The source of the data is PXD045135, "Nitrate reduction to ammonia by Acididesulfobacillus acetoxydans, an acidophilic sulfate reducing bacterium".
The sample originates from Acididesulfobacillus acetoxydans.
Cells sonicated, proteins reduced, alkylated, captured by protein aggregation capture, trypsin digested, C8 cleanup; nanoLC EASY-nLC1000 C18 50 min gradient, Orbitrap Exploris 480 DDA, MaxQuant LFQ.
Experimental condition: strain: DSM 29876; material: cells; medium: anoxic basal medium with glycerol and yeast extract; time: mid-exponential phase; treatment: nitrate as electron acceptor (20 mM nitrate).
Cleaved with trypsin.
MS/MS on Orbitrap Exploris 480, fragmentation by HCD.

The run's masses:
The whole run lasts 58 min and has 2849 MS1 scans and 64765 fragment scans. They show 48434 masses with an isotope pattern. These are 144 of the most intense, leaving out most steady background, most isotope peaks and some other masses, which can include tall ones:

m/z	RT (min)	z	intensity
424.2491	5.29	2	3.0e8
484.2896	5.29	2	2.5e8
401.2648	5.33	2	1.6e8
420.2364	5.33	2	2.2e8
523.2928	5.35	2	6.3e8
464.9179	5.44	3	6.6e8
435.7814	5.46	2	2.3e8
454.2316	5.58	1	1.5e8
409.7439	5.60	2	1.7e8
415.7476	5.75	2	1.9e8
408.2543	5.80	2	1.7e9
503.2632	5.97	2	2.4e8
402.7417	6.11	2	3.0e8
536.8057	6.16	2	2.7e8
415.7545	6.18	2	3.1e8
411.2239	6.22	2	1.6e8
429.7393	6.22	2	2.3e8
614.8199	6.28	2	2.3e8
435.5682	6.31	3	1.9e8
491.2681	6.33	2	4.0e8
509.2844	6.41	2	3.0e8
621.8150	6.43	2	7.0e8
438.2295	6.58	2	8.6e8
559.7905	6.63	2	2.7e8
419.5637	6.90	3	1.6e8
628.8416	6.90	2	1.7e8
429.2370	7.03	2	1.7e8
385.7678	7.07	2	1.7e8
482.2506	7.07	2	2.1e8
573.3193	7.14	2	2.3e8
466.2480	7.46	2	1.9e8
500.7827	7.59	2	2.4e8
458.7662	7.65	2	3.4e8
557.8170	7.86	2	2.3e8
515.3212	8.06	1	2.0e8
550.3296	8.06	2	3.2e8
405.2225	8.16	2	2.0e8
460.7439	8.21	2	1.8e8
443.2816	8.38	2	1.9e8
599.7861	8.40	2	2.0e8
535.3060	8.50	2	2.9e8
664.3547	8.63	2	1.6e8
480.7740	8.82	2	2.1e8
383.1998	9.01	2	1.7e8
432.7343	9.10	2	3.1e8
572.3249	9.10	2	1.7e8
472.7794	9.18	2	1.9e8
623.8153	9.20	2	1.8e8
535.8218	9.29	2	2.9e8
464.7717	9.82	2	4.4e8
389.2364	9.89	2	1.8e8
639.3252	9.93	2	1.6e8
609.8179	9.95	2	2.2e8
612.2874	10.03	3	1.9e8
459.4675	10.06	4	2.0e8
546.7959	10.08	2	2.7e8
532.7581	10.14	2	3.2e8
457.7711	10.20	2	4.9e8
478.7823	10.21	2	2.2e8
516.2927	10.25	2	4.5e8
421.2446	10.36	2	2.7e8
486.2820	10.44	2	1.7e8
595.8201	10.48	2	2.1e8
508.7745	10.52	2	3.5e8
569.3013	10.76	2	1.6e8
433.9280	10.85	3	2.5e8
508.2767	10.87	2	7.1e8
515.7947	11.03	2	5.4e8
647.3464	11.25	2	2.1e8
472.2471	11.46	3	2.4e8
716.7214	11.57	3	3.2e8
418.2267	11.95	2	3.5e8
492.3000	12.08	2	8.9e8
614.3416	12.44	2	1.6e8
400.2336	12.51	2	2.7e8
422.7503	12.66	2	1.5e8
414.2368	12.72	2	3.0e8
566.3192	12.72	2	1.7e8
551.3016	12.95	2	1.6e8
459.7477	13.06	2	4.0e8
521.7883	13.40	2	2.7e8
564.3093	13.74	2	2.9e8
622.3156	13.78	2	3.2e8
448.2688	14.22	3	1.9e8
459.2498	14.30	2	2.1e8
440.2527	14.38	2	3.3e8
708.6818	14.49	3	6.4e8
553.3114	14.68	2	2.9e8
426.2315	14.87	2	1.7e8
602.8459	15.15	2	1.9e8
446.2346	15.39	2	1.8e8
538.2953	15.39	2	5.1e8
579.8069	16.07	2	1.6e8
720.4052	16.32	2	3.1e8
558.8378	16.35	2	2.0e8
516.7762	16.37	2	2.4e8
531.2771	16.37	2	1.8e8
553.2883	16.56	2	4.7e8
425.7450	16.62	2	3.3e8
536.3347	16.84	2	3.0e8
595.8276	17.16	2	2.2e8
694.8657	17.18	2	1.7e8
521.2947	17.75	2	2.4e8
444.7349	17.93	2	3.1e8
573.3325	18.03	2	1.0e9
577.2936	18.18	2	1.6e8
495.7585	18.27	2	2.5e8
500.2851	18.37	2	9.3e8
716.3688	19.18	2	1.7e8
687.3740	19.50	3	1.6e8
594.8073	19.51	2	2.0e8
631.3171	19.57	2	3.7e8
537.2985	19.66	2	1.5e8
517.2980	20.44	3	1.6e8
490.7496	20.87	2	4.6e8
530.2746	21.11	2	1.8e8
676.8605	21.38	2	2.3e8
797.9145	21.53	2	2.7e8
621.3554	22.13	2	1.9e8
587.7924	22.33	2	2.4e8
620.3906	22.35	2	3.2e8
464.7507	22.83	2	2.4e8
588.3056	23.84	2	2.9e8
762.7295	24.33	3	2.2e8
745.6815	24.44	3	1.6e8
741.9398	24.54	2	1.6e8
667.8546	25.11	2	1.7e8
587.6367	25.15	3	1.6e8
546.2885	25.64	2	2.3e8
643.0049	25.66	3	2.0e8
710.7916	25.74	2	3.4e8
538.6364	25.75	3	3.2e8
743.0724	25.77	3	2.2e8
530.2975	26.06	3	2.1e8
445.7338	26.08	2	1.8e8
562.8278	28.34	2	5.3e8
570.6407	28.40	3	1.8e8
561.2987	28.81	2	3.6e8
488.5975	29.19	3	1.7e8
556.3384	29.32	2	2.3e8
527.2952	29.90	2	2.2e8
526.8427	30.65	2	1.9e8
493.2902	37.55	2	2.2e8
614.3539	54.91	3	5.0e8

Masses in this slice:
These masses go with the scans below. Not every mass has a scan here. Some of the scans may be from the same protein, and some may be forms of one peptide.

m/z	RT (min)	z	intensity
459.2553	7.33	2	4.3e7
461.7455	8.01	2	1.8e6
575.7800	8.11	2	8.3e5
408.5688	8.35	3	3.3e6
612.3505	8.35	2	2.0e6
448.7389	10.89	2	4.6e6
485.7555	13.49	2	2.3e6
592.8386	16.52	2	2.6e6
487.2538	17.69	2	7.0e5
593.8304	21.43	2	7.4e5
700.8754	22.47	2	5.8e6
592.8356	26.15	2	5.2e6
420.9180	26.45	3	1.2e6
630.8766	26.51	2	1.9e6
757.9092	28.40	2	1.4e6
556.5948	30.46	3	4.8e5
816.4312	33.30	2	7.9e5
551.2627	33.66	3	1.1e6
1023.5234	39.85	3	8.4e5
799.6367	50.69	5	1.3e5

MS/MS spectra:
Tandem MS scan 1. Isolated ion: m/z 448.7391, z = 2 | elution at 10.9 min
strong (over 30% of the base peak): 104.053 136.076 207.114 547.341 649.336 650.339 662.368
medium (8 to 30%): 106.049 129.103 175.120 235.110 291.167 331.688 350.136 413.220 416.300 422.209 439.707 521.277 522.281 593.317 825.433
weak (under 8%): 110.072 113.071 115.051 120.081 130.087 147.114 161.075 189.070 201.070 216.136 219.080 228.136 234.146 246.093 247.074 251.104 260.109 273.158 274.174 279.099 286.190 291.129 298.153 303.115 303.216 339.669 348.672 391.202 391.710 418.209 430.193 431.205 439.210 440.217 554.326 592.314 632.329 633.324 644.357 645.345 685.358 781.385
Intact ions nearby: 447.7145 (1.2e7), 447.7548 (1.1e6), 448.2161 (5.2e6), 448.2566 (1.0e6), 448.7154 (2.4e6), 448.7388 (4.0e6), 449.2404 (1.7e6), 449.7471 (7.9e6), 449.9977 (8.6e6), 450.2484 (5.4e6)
Best hit: AYDMLKR - 99%
Assignments: imm(M) at 104.053; imm(Y) at 136.076; y1+ at 175.120; a2+ at 207.114; int. DM-CO at 219.080; b2+ at 235.110; int. DM at 247.074; int. YD-CO at 251.104; y4++ at 274.174; int. YD at 279.099; y2-NH3+ at 286.190; y2+ at 303.216; y5++ at 331.688; b3+ at 350.136; y6++ at 413.220; y3+ at 416.300; y4+ at 547.341; y5-H2O+ at 644.357; y5-NH3+ at 645.345; y5+ at 662.368; y6+ at 825.433
Looks chimeric with: GGMGAVMGSK/2 at m/z 447.71, with b2+ at 115.051; y1+ at 147.114; y2+ at 234.146; b3+ at 246.093; y3+ at 291.167; b4+ at 303.115; y4+ at 422.209; y5+ at 521.277; y6+ at 592.314; y7+ at 649.336

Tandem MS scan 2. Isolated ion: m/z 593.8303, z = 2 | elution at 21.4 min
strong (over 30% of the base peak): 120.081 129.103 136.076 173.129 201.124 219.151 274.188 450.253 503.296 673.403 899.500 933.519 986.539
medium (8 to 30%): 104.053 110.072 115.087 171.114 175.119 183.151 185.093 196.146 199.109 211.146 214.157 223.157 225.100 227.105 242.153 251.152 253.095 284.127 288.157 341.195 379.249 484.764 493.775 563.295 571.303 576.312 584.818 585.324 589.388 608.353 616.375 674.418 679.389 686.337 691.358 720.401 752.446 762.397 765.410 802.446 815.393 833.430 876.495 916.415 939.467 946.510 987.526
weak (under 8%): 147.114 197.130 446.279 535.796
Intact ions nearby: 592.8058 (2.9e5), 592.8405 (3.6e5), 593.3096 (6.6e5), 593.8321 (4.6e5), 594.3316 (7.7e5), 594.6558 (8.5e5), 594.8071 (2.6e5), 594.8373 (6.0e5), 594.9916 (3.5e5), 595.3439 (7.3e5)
Best hit: SLSPEGIGTGLR - 99%
Assignments: int. GI at 171.114; a2+ at 173.129; y1+ at 175.119; int. SP at 185.093; int. PE-CO at 199.109; b2+ at 201.124; int. PE at 227.105; int. PEG at 284.127; b3+ at 288.157; y4+ at 446.279; y9++ at 450.253; y10-H2O++ at 484.764; y10++ at 493.775; y5+ at 503.296; prec-H2O++ at 584.818; y6+ at 616.375; y7+ at 673.403; y8+ at 802.446; y9+ at 899.500; y10+ at 986.539
Looks chimeric with: KHIPIYLTEDMVGHK/3 at m/z 594.32, with y1+ at 147.114; y3+ at 341.195; b3+ at 379.249; y5+ at 571.303; b5+ at 589.388; y6+ at 686.337; b6+ at 752.446

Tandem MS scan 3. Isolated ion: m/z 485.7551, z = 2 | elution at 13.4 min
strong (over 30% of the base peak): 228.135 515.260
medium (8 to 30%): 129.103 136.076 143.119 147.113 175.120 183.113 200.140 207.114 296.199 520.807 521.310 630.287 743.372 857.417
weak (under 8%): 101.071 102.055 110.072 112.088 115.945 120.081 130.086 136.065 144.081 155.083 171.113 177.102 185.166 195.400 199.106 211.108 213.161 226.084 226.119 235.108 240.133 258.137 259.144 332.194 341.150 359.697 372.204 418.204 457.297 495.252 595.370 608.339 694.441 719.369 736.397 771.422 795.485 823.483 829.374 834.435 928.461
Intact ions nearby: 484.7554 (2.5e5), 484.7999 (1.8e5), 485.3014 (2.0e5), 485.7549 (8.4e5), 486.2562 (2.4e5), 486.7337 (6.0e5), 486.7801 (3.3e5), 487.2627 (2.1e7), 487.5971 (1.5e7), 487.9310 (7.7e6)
Best hit: LNIDPQDR - 99%
Assignments: imm(Q) at 101.071; imm(R-NH3) at 112.088; y1+ at 175.120; a2+ at 200.140; b2-NH3+ at 211.108; int. PQ at 226.119; b2+ at 228.135; y4++ at 258.137; int. DPQ at 341.150; y3+ at 418.204; y4+ at 515.260; y5+ at 630.287; y6+ at 743.372; y7+ at 857.417

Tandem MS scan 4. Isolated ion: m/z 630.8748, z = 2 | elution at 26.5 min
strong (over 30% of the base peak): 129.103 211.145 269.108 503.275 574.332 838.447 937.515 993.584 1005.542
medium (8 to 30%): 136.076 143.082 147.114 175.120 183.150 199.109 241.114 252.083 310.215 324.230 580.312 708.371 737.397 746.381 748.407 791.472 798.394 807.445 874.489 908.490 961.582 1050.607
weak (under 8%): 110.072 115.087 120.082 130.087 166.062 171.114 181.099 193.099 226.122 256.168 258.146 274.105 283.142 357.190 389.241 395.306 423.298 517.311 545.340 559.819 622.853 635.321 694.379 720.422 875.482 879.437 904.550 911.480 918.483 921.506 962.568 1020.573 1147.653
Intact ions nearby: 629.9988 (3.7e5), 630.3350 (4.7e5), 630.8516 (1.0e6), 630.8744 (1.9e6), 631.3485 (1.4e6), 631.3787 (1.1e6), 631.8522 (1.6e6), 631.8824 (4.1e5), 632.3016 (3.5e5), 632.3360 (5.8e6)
Best hit: GNKGIAAFILEK - 90%
Assignments: imm(F) at 120.082; y1-H2O+ at 129.103; y1-NH3+ at 130.087; y1+ at 147.114; y2-H2O+ at 258.146; b3-NH3+ at 283.142; b4+ at 357.190; y3+ at 389.241; y10++ at 545.340; y7+ at 791.472; y8+ at 904.550; y9+ at 961.582
Looks chimeric with: LPLVTYGGTALR/2 at m/z 630.87, with y1+ at 175.120; b2+ at 211.145; b3+ at 324.230; b4+ at 423.298; y5+ at 517.311; y6+ at 574.332; y7+ at 737.397; y8+ at 838.447; y9+ at 937.515; y10+ at 1050.607; y11+ at 1147.653

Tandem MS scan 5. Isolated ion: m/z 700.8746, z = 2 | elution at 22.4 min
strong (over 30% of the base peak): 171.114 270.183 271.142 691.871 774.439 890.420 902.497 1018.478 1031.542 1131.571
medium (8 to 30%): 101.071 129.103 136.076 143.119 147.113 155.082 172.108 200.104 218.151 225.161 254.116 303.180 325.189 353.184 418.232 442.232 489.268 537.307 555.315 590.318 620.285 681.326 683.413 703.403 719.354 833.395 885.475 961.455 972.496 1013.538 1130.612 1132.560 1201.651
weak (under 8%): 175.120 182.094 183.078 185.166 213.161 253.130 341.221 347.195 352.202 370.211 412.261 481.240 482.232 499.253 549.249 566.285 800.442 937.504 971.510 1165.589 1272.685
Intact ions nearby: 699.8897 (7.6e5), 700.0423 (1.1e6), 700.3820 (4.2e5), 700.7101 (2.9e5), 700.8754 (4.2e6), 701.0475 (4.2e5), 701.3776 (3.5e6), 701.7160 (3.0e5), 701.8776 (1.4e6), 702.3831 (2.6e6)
Best hit: QAAVEQALTAAEAK - 99%
Assignments: a1+ at 101.071; y1-H2O+ at 129.103; y1+ at 147.113; a2+ at 172.108; b2-H2O+ at 182.094; b2-NH3+ at 183.078; b2+ at 200.104; y2+ at 218.151; b3-H2O+ at 253.130; b3-NH3+ at 254.116; b3+ at 271.142; y3+ at 347.195; y7++ at 352.202; b4-NH3+ at 353.184; b4+ at 370.211; y4+ at 418.232; int. EQAL at 442.232; b5-H2O+ at 481.240; b5-NH3+ at 482.232; y5+ at 489.268; b5+ at 499.253; y6+ at 590.318; b7-NH3+ at 681.326; prec-H2O++ at 691.871; y7+ at 703.403; y8+ at 774.439; y9-NH3+ at 885.475; y9+ at 902.497; y10-H2O+ at 1013.538; y10+ at 1031.542; y11+ at 1130.612; b12-H2O+ at 1165.589; y12+ at 1201.651; y13+ at 1272.685
Looks chimeric with: VAVLGAGNVAMDGAR/2 at m/z 700.87, with b2+ at 171.114; y1+ at 175.120; b3+ at 270.183; y3+ at 303.180; y5+ at 549.249; y6+ at 620.285; y7+ at 719.354; y8+ at 833.395; y9+ at 890.420; y10+ at 961.455; y11+ at 1018.478; y12+ at 1131.571

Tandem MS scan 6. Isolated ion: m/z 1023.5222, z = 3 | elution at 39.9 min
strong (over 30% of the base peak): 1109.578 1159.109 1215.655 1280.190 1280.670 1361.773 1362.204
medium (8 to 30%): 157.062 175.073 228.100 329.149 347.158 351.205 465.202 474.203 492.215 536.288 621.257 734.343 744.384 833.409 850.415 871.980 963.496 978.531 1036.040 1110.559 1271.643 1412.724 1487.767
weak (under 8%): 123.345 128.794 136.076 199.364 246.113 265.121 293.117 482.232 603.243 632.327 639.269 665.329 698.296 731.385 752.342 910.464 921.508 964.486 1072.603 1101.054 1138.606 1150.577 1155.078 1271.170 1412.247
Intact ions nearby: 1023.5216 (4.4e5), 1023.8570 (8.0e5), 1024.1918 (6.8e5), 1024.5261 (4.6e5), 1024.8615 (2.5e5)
Best hit: SSATYELVFDNVRVPAENLLGQEGQGFK - 99%
Assignments: imm(Y) at 136.076; b2-H2O+ at 157.062; b2+ at 175.073; b3-H2O+ at 228.100; b3+ at 246.113; int. TY at 265.121; int. YE at 293.117; b4-H2O+ at 329.149; b4+ at 347.158; y3+ at 351.205; int. ATYE at 465.202; b5-H2O+ at 492.215; y5+ at 536.288; b6-H2O+ at 621.257; b6+ at 639.269; y6+ at 665.329; b7-H2O+ at 734.343; y14++ at 744.384; b7+ at 752.342; b8-H2O+ at 833.409; y8+ at 850.415; y16++ at 871.980; y17++ at 921.508; y9+ at 963.496; y18++ at 978.531; y19++ at 1036.040; y20-NH3++ at 1101.054; y20++ at 1109.578; b21++ at 1138.606; y21++ at 1159.109; y22++ at 1215.655; y23-H2O++ at 1271.170; y23-NH3++ at 1271.643; y23++ at 1280.190; y25++ at 1412.247; y14+ at 1487.767

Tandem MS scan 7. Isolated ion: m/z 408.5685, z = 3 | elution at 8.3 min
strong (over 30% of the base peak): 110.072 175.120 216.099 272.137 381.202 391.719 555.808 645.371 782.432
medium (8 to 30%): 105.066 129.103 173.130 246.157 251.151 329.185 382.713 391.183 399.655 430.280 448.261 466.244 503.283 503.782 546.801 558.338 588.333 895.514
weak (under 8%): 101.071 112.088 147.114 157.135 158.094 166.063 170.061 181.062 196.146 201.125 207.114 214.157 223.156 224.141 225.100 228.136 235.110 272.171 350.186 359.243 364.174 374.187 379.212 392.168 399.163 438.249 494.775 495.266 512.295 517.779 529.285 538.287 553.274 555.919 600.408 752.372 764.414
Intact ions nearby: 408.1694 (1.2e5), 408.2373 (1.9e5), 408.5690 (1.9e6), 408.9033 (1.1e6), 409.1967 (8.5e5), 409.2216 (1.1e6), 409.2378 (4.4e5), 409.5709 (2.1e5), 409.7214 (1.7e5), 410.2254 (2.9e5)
Best hit: ISQIHSQAIAR - 99%
Assignments: imm(Q) at 101.071; imm(H) at 110.072; imm(R-NH3) at 112.088; y1-NH3+ at 158.094; a2+ at 173.130; y1+ at 175.120; b2+ at 201.125; int. SQ at 216.099; int. IH-CO at 223.156; int. HS at 225.100; y2+ at 246.157; int. IH at 251.151; b3+ at 329.185; y3+ at 359.243; int. QIH at 379.212; y7-H2O++ at 382.713; y7++ at 391.719; y4+ at 430.280; y8++ at 448.261; int. SQIH at 466.244; y9-H2O++ at 503.283; y9-NH3++ at 503.782; y9++ at 512.295; y10-H2O++ at 546.801; y10++ at 555.808; y5+ at 558.338; y6+ at 645.371; y7-H2O+ at 764.414; y7+ at 782.432; y8+ at 895.514

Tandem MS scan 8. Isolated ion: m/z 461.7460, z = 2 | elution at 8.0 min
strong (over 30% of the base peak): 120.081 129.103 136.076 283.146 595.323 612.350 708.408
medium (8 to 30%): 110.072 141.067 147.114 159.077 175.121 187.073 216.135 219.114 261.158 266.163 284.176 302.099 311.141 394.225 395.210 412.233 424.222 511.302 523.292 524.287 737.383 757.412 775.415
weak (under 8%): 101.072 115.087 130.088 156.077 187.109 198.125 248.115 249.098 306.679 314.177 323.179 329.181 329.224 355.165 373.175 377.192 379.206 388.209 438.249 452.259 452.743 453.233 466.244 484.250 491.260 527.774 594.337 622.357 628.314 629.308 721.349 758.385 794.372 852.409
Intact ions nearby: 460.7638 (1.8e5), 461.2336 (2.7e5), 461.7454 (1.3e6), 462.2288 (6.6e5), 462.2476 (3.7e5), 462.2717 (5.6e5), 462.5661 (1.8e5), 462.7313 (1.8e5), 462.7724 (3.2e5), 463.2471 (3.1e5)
Best hit: FYTVQHK - 99%
Assignments: imm(Q) at 101.072; imm(H) at 110.072; imm(F) at 120.081; y1-H2O+ at 129.103; y1-NH3+ at 130.088; imm(Y) at 136.076; y1+ at 147.114; y2-H2O+ at 266.163; a2+ at 283.146; y2+ at 284.176; y5++ at 306.679; b2+ at 311.141; int. TVQ at 329.181; y6-H2O++ at 379.206; y6++ at 388.209; y3-H2O+ at 394.225; y3-NH3+ at 395.210; y3+ at 412.233; prec-H2O++ at 452.743; prec-NH3++ at 453.233; int. TVQH at 466.244; y4+ at 511.302; y5-H2O+ at 594.337; y5-NH3+ at 595.323; y5+ at 612.350; y6-NH3+ at 758.385; y6+ at 775.415
Looks chimeric with: ADDVVYNK/2 at m/z 462.23, with b2+ at 187.073; y2+ at 261.158; b3+ at 302.099; y3+ at 424.222; y4+ at 523.292; y5+ at 622.357; y6+ at 737.383; y7+ at 852.409

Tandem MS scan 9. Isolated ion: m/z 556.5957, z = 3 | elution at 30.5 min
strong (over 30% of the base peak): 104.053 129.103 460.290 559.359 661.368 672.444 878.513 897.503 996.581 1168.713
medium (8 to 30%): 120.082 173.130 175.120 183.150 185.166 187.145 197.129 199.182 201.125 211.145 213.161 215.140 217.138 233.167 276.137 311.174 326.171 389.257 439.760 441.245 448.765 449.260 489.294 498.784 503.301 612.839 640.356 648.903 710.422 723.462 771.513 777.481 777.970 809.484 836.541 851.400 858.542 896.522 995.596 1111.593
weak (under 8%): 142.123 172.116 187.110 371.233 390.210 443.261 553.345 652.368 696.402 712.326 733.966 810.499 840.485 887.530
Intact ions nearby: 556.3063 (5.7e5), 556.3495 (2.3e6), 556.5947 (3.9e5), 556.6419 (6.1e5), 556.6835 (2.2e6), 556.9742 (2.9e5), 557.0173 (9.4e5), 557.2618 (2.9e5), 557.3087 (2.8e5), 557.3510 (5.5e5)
Best hit: MIFDLTEDHIM(ox)MR - 35% / MIFDLTEDHIMM(ox)R - 25% / another sequence or form - 40%
The peaks do not settle the modification site.
Assignments under the best match: imm(M) at 104.053; imm(F) at 120.082; y1+ at 175.120; a2+ at 217.138; y11++ at 712.326
Looks chimeric with: LSGLKPNVSVLVATIR/3 at m/z 556.35, with b2+ at 201.125; y4+ at 460.290; y5+ at 559.359; y6+ at 672.444; b7+ at 710.422; y7+ at 771.513; b8+ at 809.484; y8+ at 858.542; b9+ at 896.522

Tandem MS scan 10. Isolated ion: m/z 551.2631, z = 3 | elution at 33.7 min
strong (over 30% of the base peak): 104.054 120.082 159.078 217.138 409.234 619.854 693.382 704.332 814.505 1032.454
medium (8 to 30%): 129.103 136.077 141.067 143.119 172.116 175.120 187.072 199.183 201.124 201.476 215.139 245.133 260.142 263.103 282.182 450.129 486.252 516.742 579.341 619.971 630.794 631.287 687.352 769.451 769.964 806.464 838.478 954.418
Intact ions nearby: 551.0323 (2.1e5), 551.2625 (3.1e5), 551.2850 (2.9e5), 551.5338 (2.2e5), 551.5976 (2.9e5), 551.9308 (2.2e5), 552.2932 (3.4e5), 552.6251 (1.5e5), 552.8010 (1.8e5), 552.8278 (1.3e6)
Best hit: MIFDLTEDHIMMR - 90%
Assignments: imm(M) at 104.054; imm(F) at 120.082; y1+ at 175.120; a2+ at 217.138; b2+ at 245.133; y8++ at 516.742; y10++ at 630.794; y5+ at 687.352; y11++ at 704.332; y8+ at 1032.454

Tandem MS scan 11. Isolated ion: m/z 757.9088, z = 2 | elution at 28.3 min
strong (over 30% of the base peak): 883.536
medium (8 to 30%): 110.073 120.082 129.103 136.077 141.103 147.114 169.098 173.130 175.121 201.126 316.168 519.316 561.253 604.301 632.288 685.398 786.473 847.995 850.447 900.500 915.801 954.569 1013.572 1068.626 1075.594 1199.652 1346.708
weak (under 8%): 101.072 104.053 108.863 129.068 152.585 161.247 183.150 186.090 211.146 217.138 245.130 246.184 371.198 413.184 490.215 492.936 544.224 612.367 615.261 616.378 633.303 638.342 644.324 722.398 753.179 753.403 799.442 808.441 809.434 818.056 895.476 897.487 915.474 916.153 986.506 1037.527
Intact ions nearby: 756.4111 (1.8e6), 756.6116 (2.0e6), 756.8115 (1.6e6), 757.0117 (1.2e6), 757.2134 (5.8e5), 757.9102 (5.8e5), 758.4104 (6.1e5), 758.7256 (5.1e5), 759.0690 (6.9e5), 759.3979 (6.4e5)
Best hit: APFMNAPPGISSVVK - 99%
Assignments: imm(M) at 104.053; imm(F) at 120.082; y1-H2O+ at 129.103; a2+ at 141.103; y1+ at 147.114; b2+ at 169.098; int. IS-CO at 173.130; int. NA at 186.090; int. IS at 201.126; int. PF at 245.130; y2+ at 246.184; b3+ at 316.168; int. PFMN at 490.215; y5+ at 519.316; b5-NH3+ at 544.224; b5+ at 561.253; b6-NH3+ at 615.261; b6+ at 632.288; y14++ at 722.398; y8+ at 786.473; y9+ at 883.536; y10+ at 954.569; y11+ at 1068.626; y12+ at 1199.652; y13+ at 1346.708

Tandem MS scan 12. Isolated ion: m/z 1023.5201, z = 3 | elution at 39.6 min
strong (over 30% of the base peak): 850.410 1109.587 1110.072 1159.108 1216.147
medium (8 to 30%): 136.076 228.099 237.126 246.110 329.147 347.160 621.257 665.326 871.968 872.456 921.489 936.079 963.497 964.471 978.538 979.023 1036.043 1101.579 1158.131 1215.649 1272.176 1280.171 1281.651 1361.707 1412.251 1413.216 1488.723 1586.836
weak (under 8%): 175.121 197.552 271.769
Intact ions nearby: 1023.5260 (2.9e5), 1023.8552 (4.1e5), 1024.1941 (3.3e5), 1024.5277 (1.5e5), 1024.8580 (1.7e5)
The same precursor as scan 6 and at about the same time. Shared peaks include scan 6's y9+, y16++, y18++, y19++, y20++, y21++, y22++ and y23++.
Best hit: SSATYELVFDNVRVPAENLLGQEGQGFK - 90%
Assignments: imm(Y) at 136.076; b3-H2O+ at 228.099; b3+ at 246.110; b4-H2O+ at 329.147; b4+ at 347.160; b6-H2O+ at 621.257; y6+ at 665.326; y8+ at 850.410; y16++ at 871.968; y9+ at 963.497; y18++ at 978.538; y19++ at 1036.043; b20-NH3++ at 1101.579; y20++ at 1109.587; b20++ at 1110.072; y21++ at 1159.108; y22++ at 1215.649; y22++ isotope at 1216.147; y23++ at 1280.171; y24++ at 1361.707; y15+ at 1586.836

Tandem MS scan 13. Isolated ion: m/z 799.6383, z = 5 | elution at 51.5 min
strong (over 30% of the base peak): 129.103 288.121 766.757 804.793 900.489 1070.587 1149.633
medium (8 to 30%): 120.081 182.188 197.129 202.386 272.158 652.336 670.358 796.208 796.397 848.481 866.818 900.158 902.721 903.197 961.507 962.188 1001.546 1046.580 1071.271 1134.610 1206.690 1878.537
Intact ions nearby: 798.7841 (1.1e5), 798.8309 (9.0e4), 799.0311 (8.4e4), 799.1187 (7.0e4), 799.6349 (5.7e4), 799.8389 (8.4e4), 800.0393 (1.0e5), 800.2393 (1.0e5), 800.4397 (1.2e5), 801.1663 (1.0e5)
Best hit: none found

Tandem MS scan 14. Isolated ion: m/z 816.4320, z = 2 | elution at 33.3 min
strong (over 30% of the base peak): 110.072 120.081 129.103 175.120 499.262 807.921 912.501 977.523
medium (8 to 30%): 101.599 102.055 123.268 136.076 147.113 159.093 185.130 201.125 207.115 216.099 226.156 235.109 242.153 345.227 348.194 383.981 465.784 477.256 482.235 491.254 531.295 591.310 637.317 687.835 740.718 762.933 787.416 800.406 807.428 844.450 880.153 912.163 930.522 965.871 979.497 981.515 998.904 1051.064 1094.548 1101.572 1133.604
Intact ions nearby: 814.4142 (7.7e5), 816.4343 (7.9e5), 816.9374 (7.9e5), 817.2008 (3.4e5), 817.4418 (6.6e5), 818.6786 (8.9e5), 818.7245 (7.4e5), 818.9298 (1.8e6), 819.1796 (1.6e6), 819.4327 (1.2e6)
Best hit: RVQDAFAALEGELGR - 90%
Assignments: imm(E) at 102.055; imm(F) at 120.081; y1+ at 175.120; y3+ at 345.227; b4-NH3+ at 482.235; b4+ at 499.262; y5+ at 531.295; prec-H2O++ at 807.428; prec-NH3++ at 807.921; y8+ at 844.450; b10+ at 1101.572; y11+ at 1133.604

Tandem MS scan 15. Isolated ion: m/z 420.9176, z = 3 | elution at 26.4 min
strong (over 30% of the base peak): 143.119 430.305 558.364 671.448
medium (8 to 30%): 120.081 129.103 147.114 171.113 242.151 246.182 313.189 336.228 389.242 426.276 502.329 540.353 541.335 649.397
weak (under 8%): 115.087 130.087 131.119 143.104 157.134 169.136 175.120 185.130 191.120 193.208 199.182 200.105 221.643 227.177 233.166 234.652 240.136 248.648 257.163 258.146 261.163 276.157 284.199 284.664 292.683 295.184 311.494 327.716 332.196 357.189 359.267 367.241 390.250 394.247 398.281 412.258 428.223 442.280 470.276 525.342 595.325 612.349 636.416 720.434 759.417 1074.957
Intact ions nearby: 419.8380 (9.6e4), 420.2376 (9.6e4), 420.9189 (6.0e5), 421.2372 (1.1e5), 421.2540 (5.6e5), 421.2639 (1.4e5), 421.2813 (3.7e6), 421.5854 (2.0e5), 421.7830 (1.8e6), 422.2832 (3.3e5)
Same neutral mass as scan 4, at another charge and at about the same time. The peaks in common include that scan's b4+, y1+ and y3+.
Best hit: GNKGIAAFILEK - 99%
Assignments: imm(F) at 120.081; y1-H2O+ at 129.103; y1-NH3+ at 130.087; y1+ at 147.114; y2-H2O+ at 258.146; y2+ at 276.157; b4+ at 357.189; y3+ at 389.242; a5+ at 442.280; b5+ at 470.276; y4+ at 502.329; b7-NH3+ at 595.325; b7+ at 612.349; y5+ at 649.397; y6+ at 720.434; b8+ at 759.417
Looks chimeric with: GLIQALVK/2 at m/z 421.28, with b2+ at 171.113; y2+ at 246.182; b3+ at 284.199; y3+ at 359.267; b4+ at 412.258; y4+ at 430.305; y5+ at 558.364; y6+ at 671.448

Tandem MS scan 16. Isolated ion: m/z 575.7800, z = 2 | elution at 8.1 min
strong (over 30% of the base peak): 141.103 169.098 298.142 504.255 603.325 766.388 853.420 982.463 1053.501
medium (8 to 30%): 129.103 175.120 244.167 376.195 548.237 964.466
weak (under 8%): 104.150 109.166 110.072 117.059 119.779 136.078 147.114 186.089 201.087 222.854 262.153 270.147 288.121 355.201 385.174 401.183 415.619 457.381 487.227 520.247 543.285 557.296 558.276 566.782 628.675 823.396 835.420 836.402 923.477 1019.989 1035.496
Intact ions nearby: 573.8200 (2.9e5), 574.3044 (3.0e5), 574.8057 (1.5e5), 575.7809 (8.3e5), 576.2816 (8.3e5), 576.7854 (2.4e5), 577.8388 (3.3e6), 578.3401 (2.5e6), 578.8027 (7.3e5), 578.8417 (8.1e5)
Best hit: PAESYVQNSR - 99%
Assignments: imm(Y) at 136.078; a2+ at 141.103; b2+ at 169.098; y1+ at 175.120; int. AE at 201.087; y2+ at 262.153; a3+ at 270.147; int. AES at 288.121; b3+ at 298.142; y3+ at 376.195; b4+ at 385.174; y4-NH3+ at 487.227; y4+ at 504.255; a5+ at 520.247; b5+ at 548.237; y5+ at 603.325; y6+ at 766.388; y7-NH3+ at 836.402; y7+ at 853.420; y8+ at 982.463; y9-H2O+ at 1035.496; y9+ at 1053.501

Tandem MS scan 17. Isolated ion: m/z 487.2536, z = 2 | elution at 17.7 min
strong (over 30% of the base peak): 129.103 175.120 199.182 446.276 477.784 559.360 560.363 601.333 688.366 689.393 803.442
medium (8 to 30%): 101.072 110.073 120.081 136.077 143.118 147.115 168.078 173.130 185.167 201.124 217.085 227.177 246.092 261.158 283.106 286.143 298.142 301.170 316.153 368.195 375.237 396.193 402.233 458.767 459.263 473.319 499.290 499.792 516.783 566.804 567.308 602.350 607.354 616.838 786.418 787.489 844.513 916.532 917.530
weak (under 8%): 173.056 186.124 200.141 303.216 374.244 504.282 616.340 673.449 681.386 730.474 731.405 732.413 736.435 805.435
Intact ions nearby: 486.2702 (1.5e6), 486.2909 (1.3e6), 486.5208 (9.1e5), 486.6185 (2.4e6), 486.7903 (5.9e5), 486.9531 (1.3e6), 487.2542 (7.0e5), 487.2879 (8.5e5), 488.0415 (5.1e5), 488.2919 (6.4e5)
Best hit: DGLSPESLR - 99%
Assignments: b2+ at 173.056; y1+ at 175.120; b3+ at 286.143; y5++ at 301.170; y3+ at 375.237; y4+ at 504.282; y5+ at 601.333; y6+ at 688.366

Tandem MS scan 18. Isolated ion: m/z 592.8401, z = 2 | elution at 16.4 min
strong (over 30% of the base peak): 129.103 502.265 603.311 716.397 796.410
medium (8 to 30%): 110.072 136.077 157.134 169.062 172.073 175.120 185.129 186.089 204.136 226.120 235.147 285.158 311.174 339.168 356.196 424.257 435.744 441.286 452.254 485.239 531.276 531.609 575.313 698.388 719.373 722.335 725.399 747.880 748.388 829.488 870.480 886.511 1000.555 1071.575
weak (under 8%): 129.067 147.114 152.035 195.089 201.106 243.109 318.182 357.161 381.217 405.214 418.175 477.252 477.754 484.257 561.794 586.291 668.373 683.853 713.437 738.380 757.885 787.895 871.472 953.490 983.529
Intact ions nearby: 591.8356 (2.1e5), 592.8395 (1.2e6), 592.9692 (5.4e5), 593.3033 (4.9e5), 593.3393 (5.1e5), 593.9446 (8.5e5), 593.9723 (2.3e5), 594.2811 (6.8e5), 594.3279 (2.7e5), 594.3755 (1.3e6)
Best hit: LANGLLTPSNGK - 99%
Assignments: y1-H2O+ at 129.103; y1+ at 147.114; a2+ at 157.134; int. NG at 172.073; b2+ at 185.129; int. AN at 186.089; y2+ at 204.136; int. ANG at 243.109; int. NGL at 285.158; y3+ at 318.182; b4-NH3+ at 339.168; b4+ at 356.196; y4+ at 405.214; b5-NH3+ at 452.254; y5-H2O+ at 484.257; y5-NH3+ at 485.239; y5+ at 502.265; y6-NH3+ at 586.291; y6+ at 603.311; y7-H2O+ at 698.388; y7+ at 716.397; y8+ at 829.488; y9+ at 886.511; y10-NH3+ at 983.529; y10+ at 1000.555; y11+ at 1071.575

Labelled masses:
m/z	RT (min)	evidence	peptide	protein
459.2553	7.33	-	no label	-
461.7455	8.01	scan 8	FYTVQHK	Translation elongation factor EF1B/ribosomal protein S6 (A0A8S0WG42)
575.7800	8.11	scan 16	PAESYVQNSR	DNA-directed RNA polymerase (A0A8S0XCY8)
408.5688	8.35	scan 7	ISQIHSQAIAR	DNA-directed RNA polymerase (A0A8S0XCY8)
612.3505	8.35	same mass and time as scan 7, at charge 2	ISQIHSQAIAR	DNA-directed RNA polymerase (A0A8S0XCY8)
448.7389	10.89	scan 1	AYDMLKR	ABC transporter (A0A8S0W245)
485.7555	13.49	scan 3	LNIDPQDR	ABC transporter (A0A8S0W245)
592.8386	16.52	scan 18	LANGLLTPSNGK	ABC transporter (A0A8S0W245)
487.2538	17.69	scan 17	DGLSPESLR	Translation elongation factor EF1B/ribosomal protein S6 (A0A8S0WG42)
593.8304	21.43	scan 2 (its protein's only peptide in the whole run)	SLSPEGIGTGLR	thiC (rests on one peptide)
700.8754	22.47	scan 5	QAAVEQALTAAEAK	Translation elongation factor EF1B/ribosomal protein S6 (A0A8S0WG42)
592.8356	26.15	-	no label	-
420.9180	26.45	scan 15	GNKGIAAFILEK	Acyl-CoA dehydrogenase (A0A8S0XAY4)
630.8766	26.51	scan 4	GNKGIAAFILEK	Acyl-CoA dehydrogenase (A0A8S0XAY4)
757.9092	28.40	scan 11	APFMNAPPGISSVVK	Translation elongation factor EF1B/ribosomal protein S6 (A0A8S0WG42)
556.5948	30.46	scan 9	MIFDLTEDHIM(ox)MR (only a guess)	Acyl-CoA dehydrogenase (A0A8S0XAY4), if the peptide is right
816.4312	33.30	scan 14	RVQDAFAALEGELGR	DNA-directed RNA polymerase (A0A8S0XCY8)
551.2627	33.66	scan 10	MIFDLTEDHIMMR	Acyl-CoA dehydrogenase (A0A8S0XAY4)
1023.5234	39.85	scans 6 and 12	SSATYELVFDNVRVPAENLLGQEGQGFK	Acyl-CoA dehydrogenase (A0A8S0XAY4)
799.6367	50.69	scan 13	no label	-

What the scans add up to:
- Scans 1, 3 and 18: 3 peptides of ABC transporter (DEACI_1011, A0A8S0W245). These scans cover residues 49-60 and 110-124 of its 232 residues.
- Scans 4, 6, 10, 12 and 15: 3 peptides of Acyl-CoA dehydrogenase (DEACI_1119, A0A8S0XAY4). These scans cover residues 1-13, 177-188 and 206-233 of its 380 residues. Scan 9 may belong here too.
- Scans 5, 8, 11 and 17: 4 peptides of Translation elongation factor EF1B/ribosomal protein S6 (DEACI_1515, A0A8S0WG42). These scans cover residues 60-73, 101-116 and 182-196 of its 200 residues.
- Scans 7, 14 and 16: 3 peptides of DNA-directed RNA polymerase (DEACI_0248, A0A8S0XCY8). These scans cover residues 2-11, 106-120 and 230-240 of its 255 residues.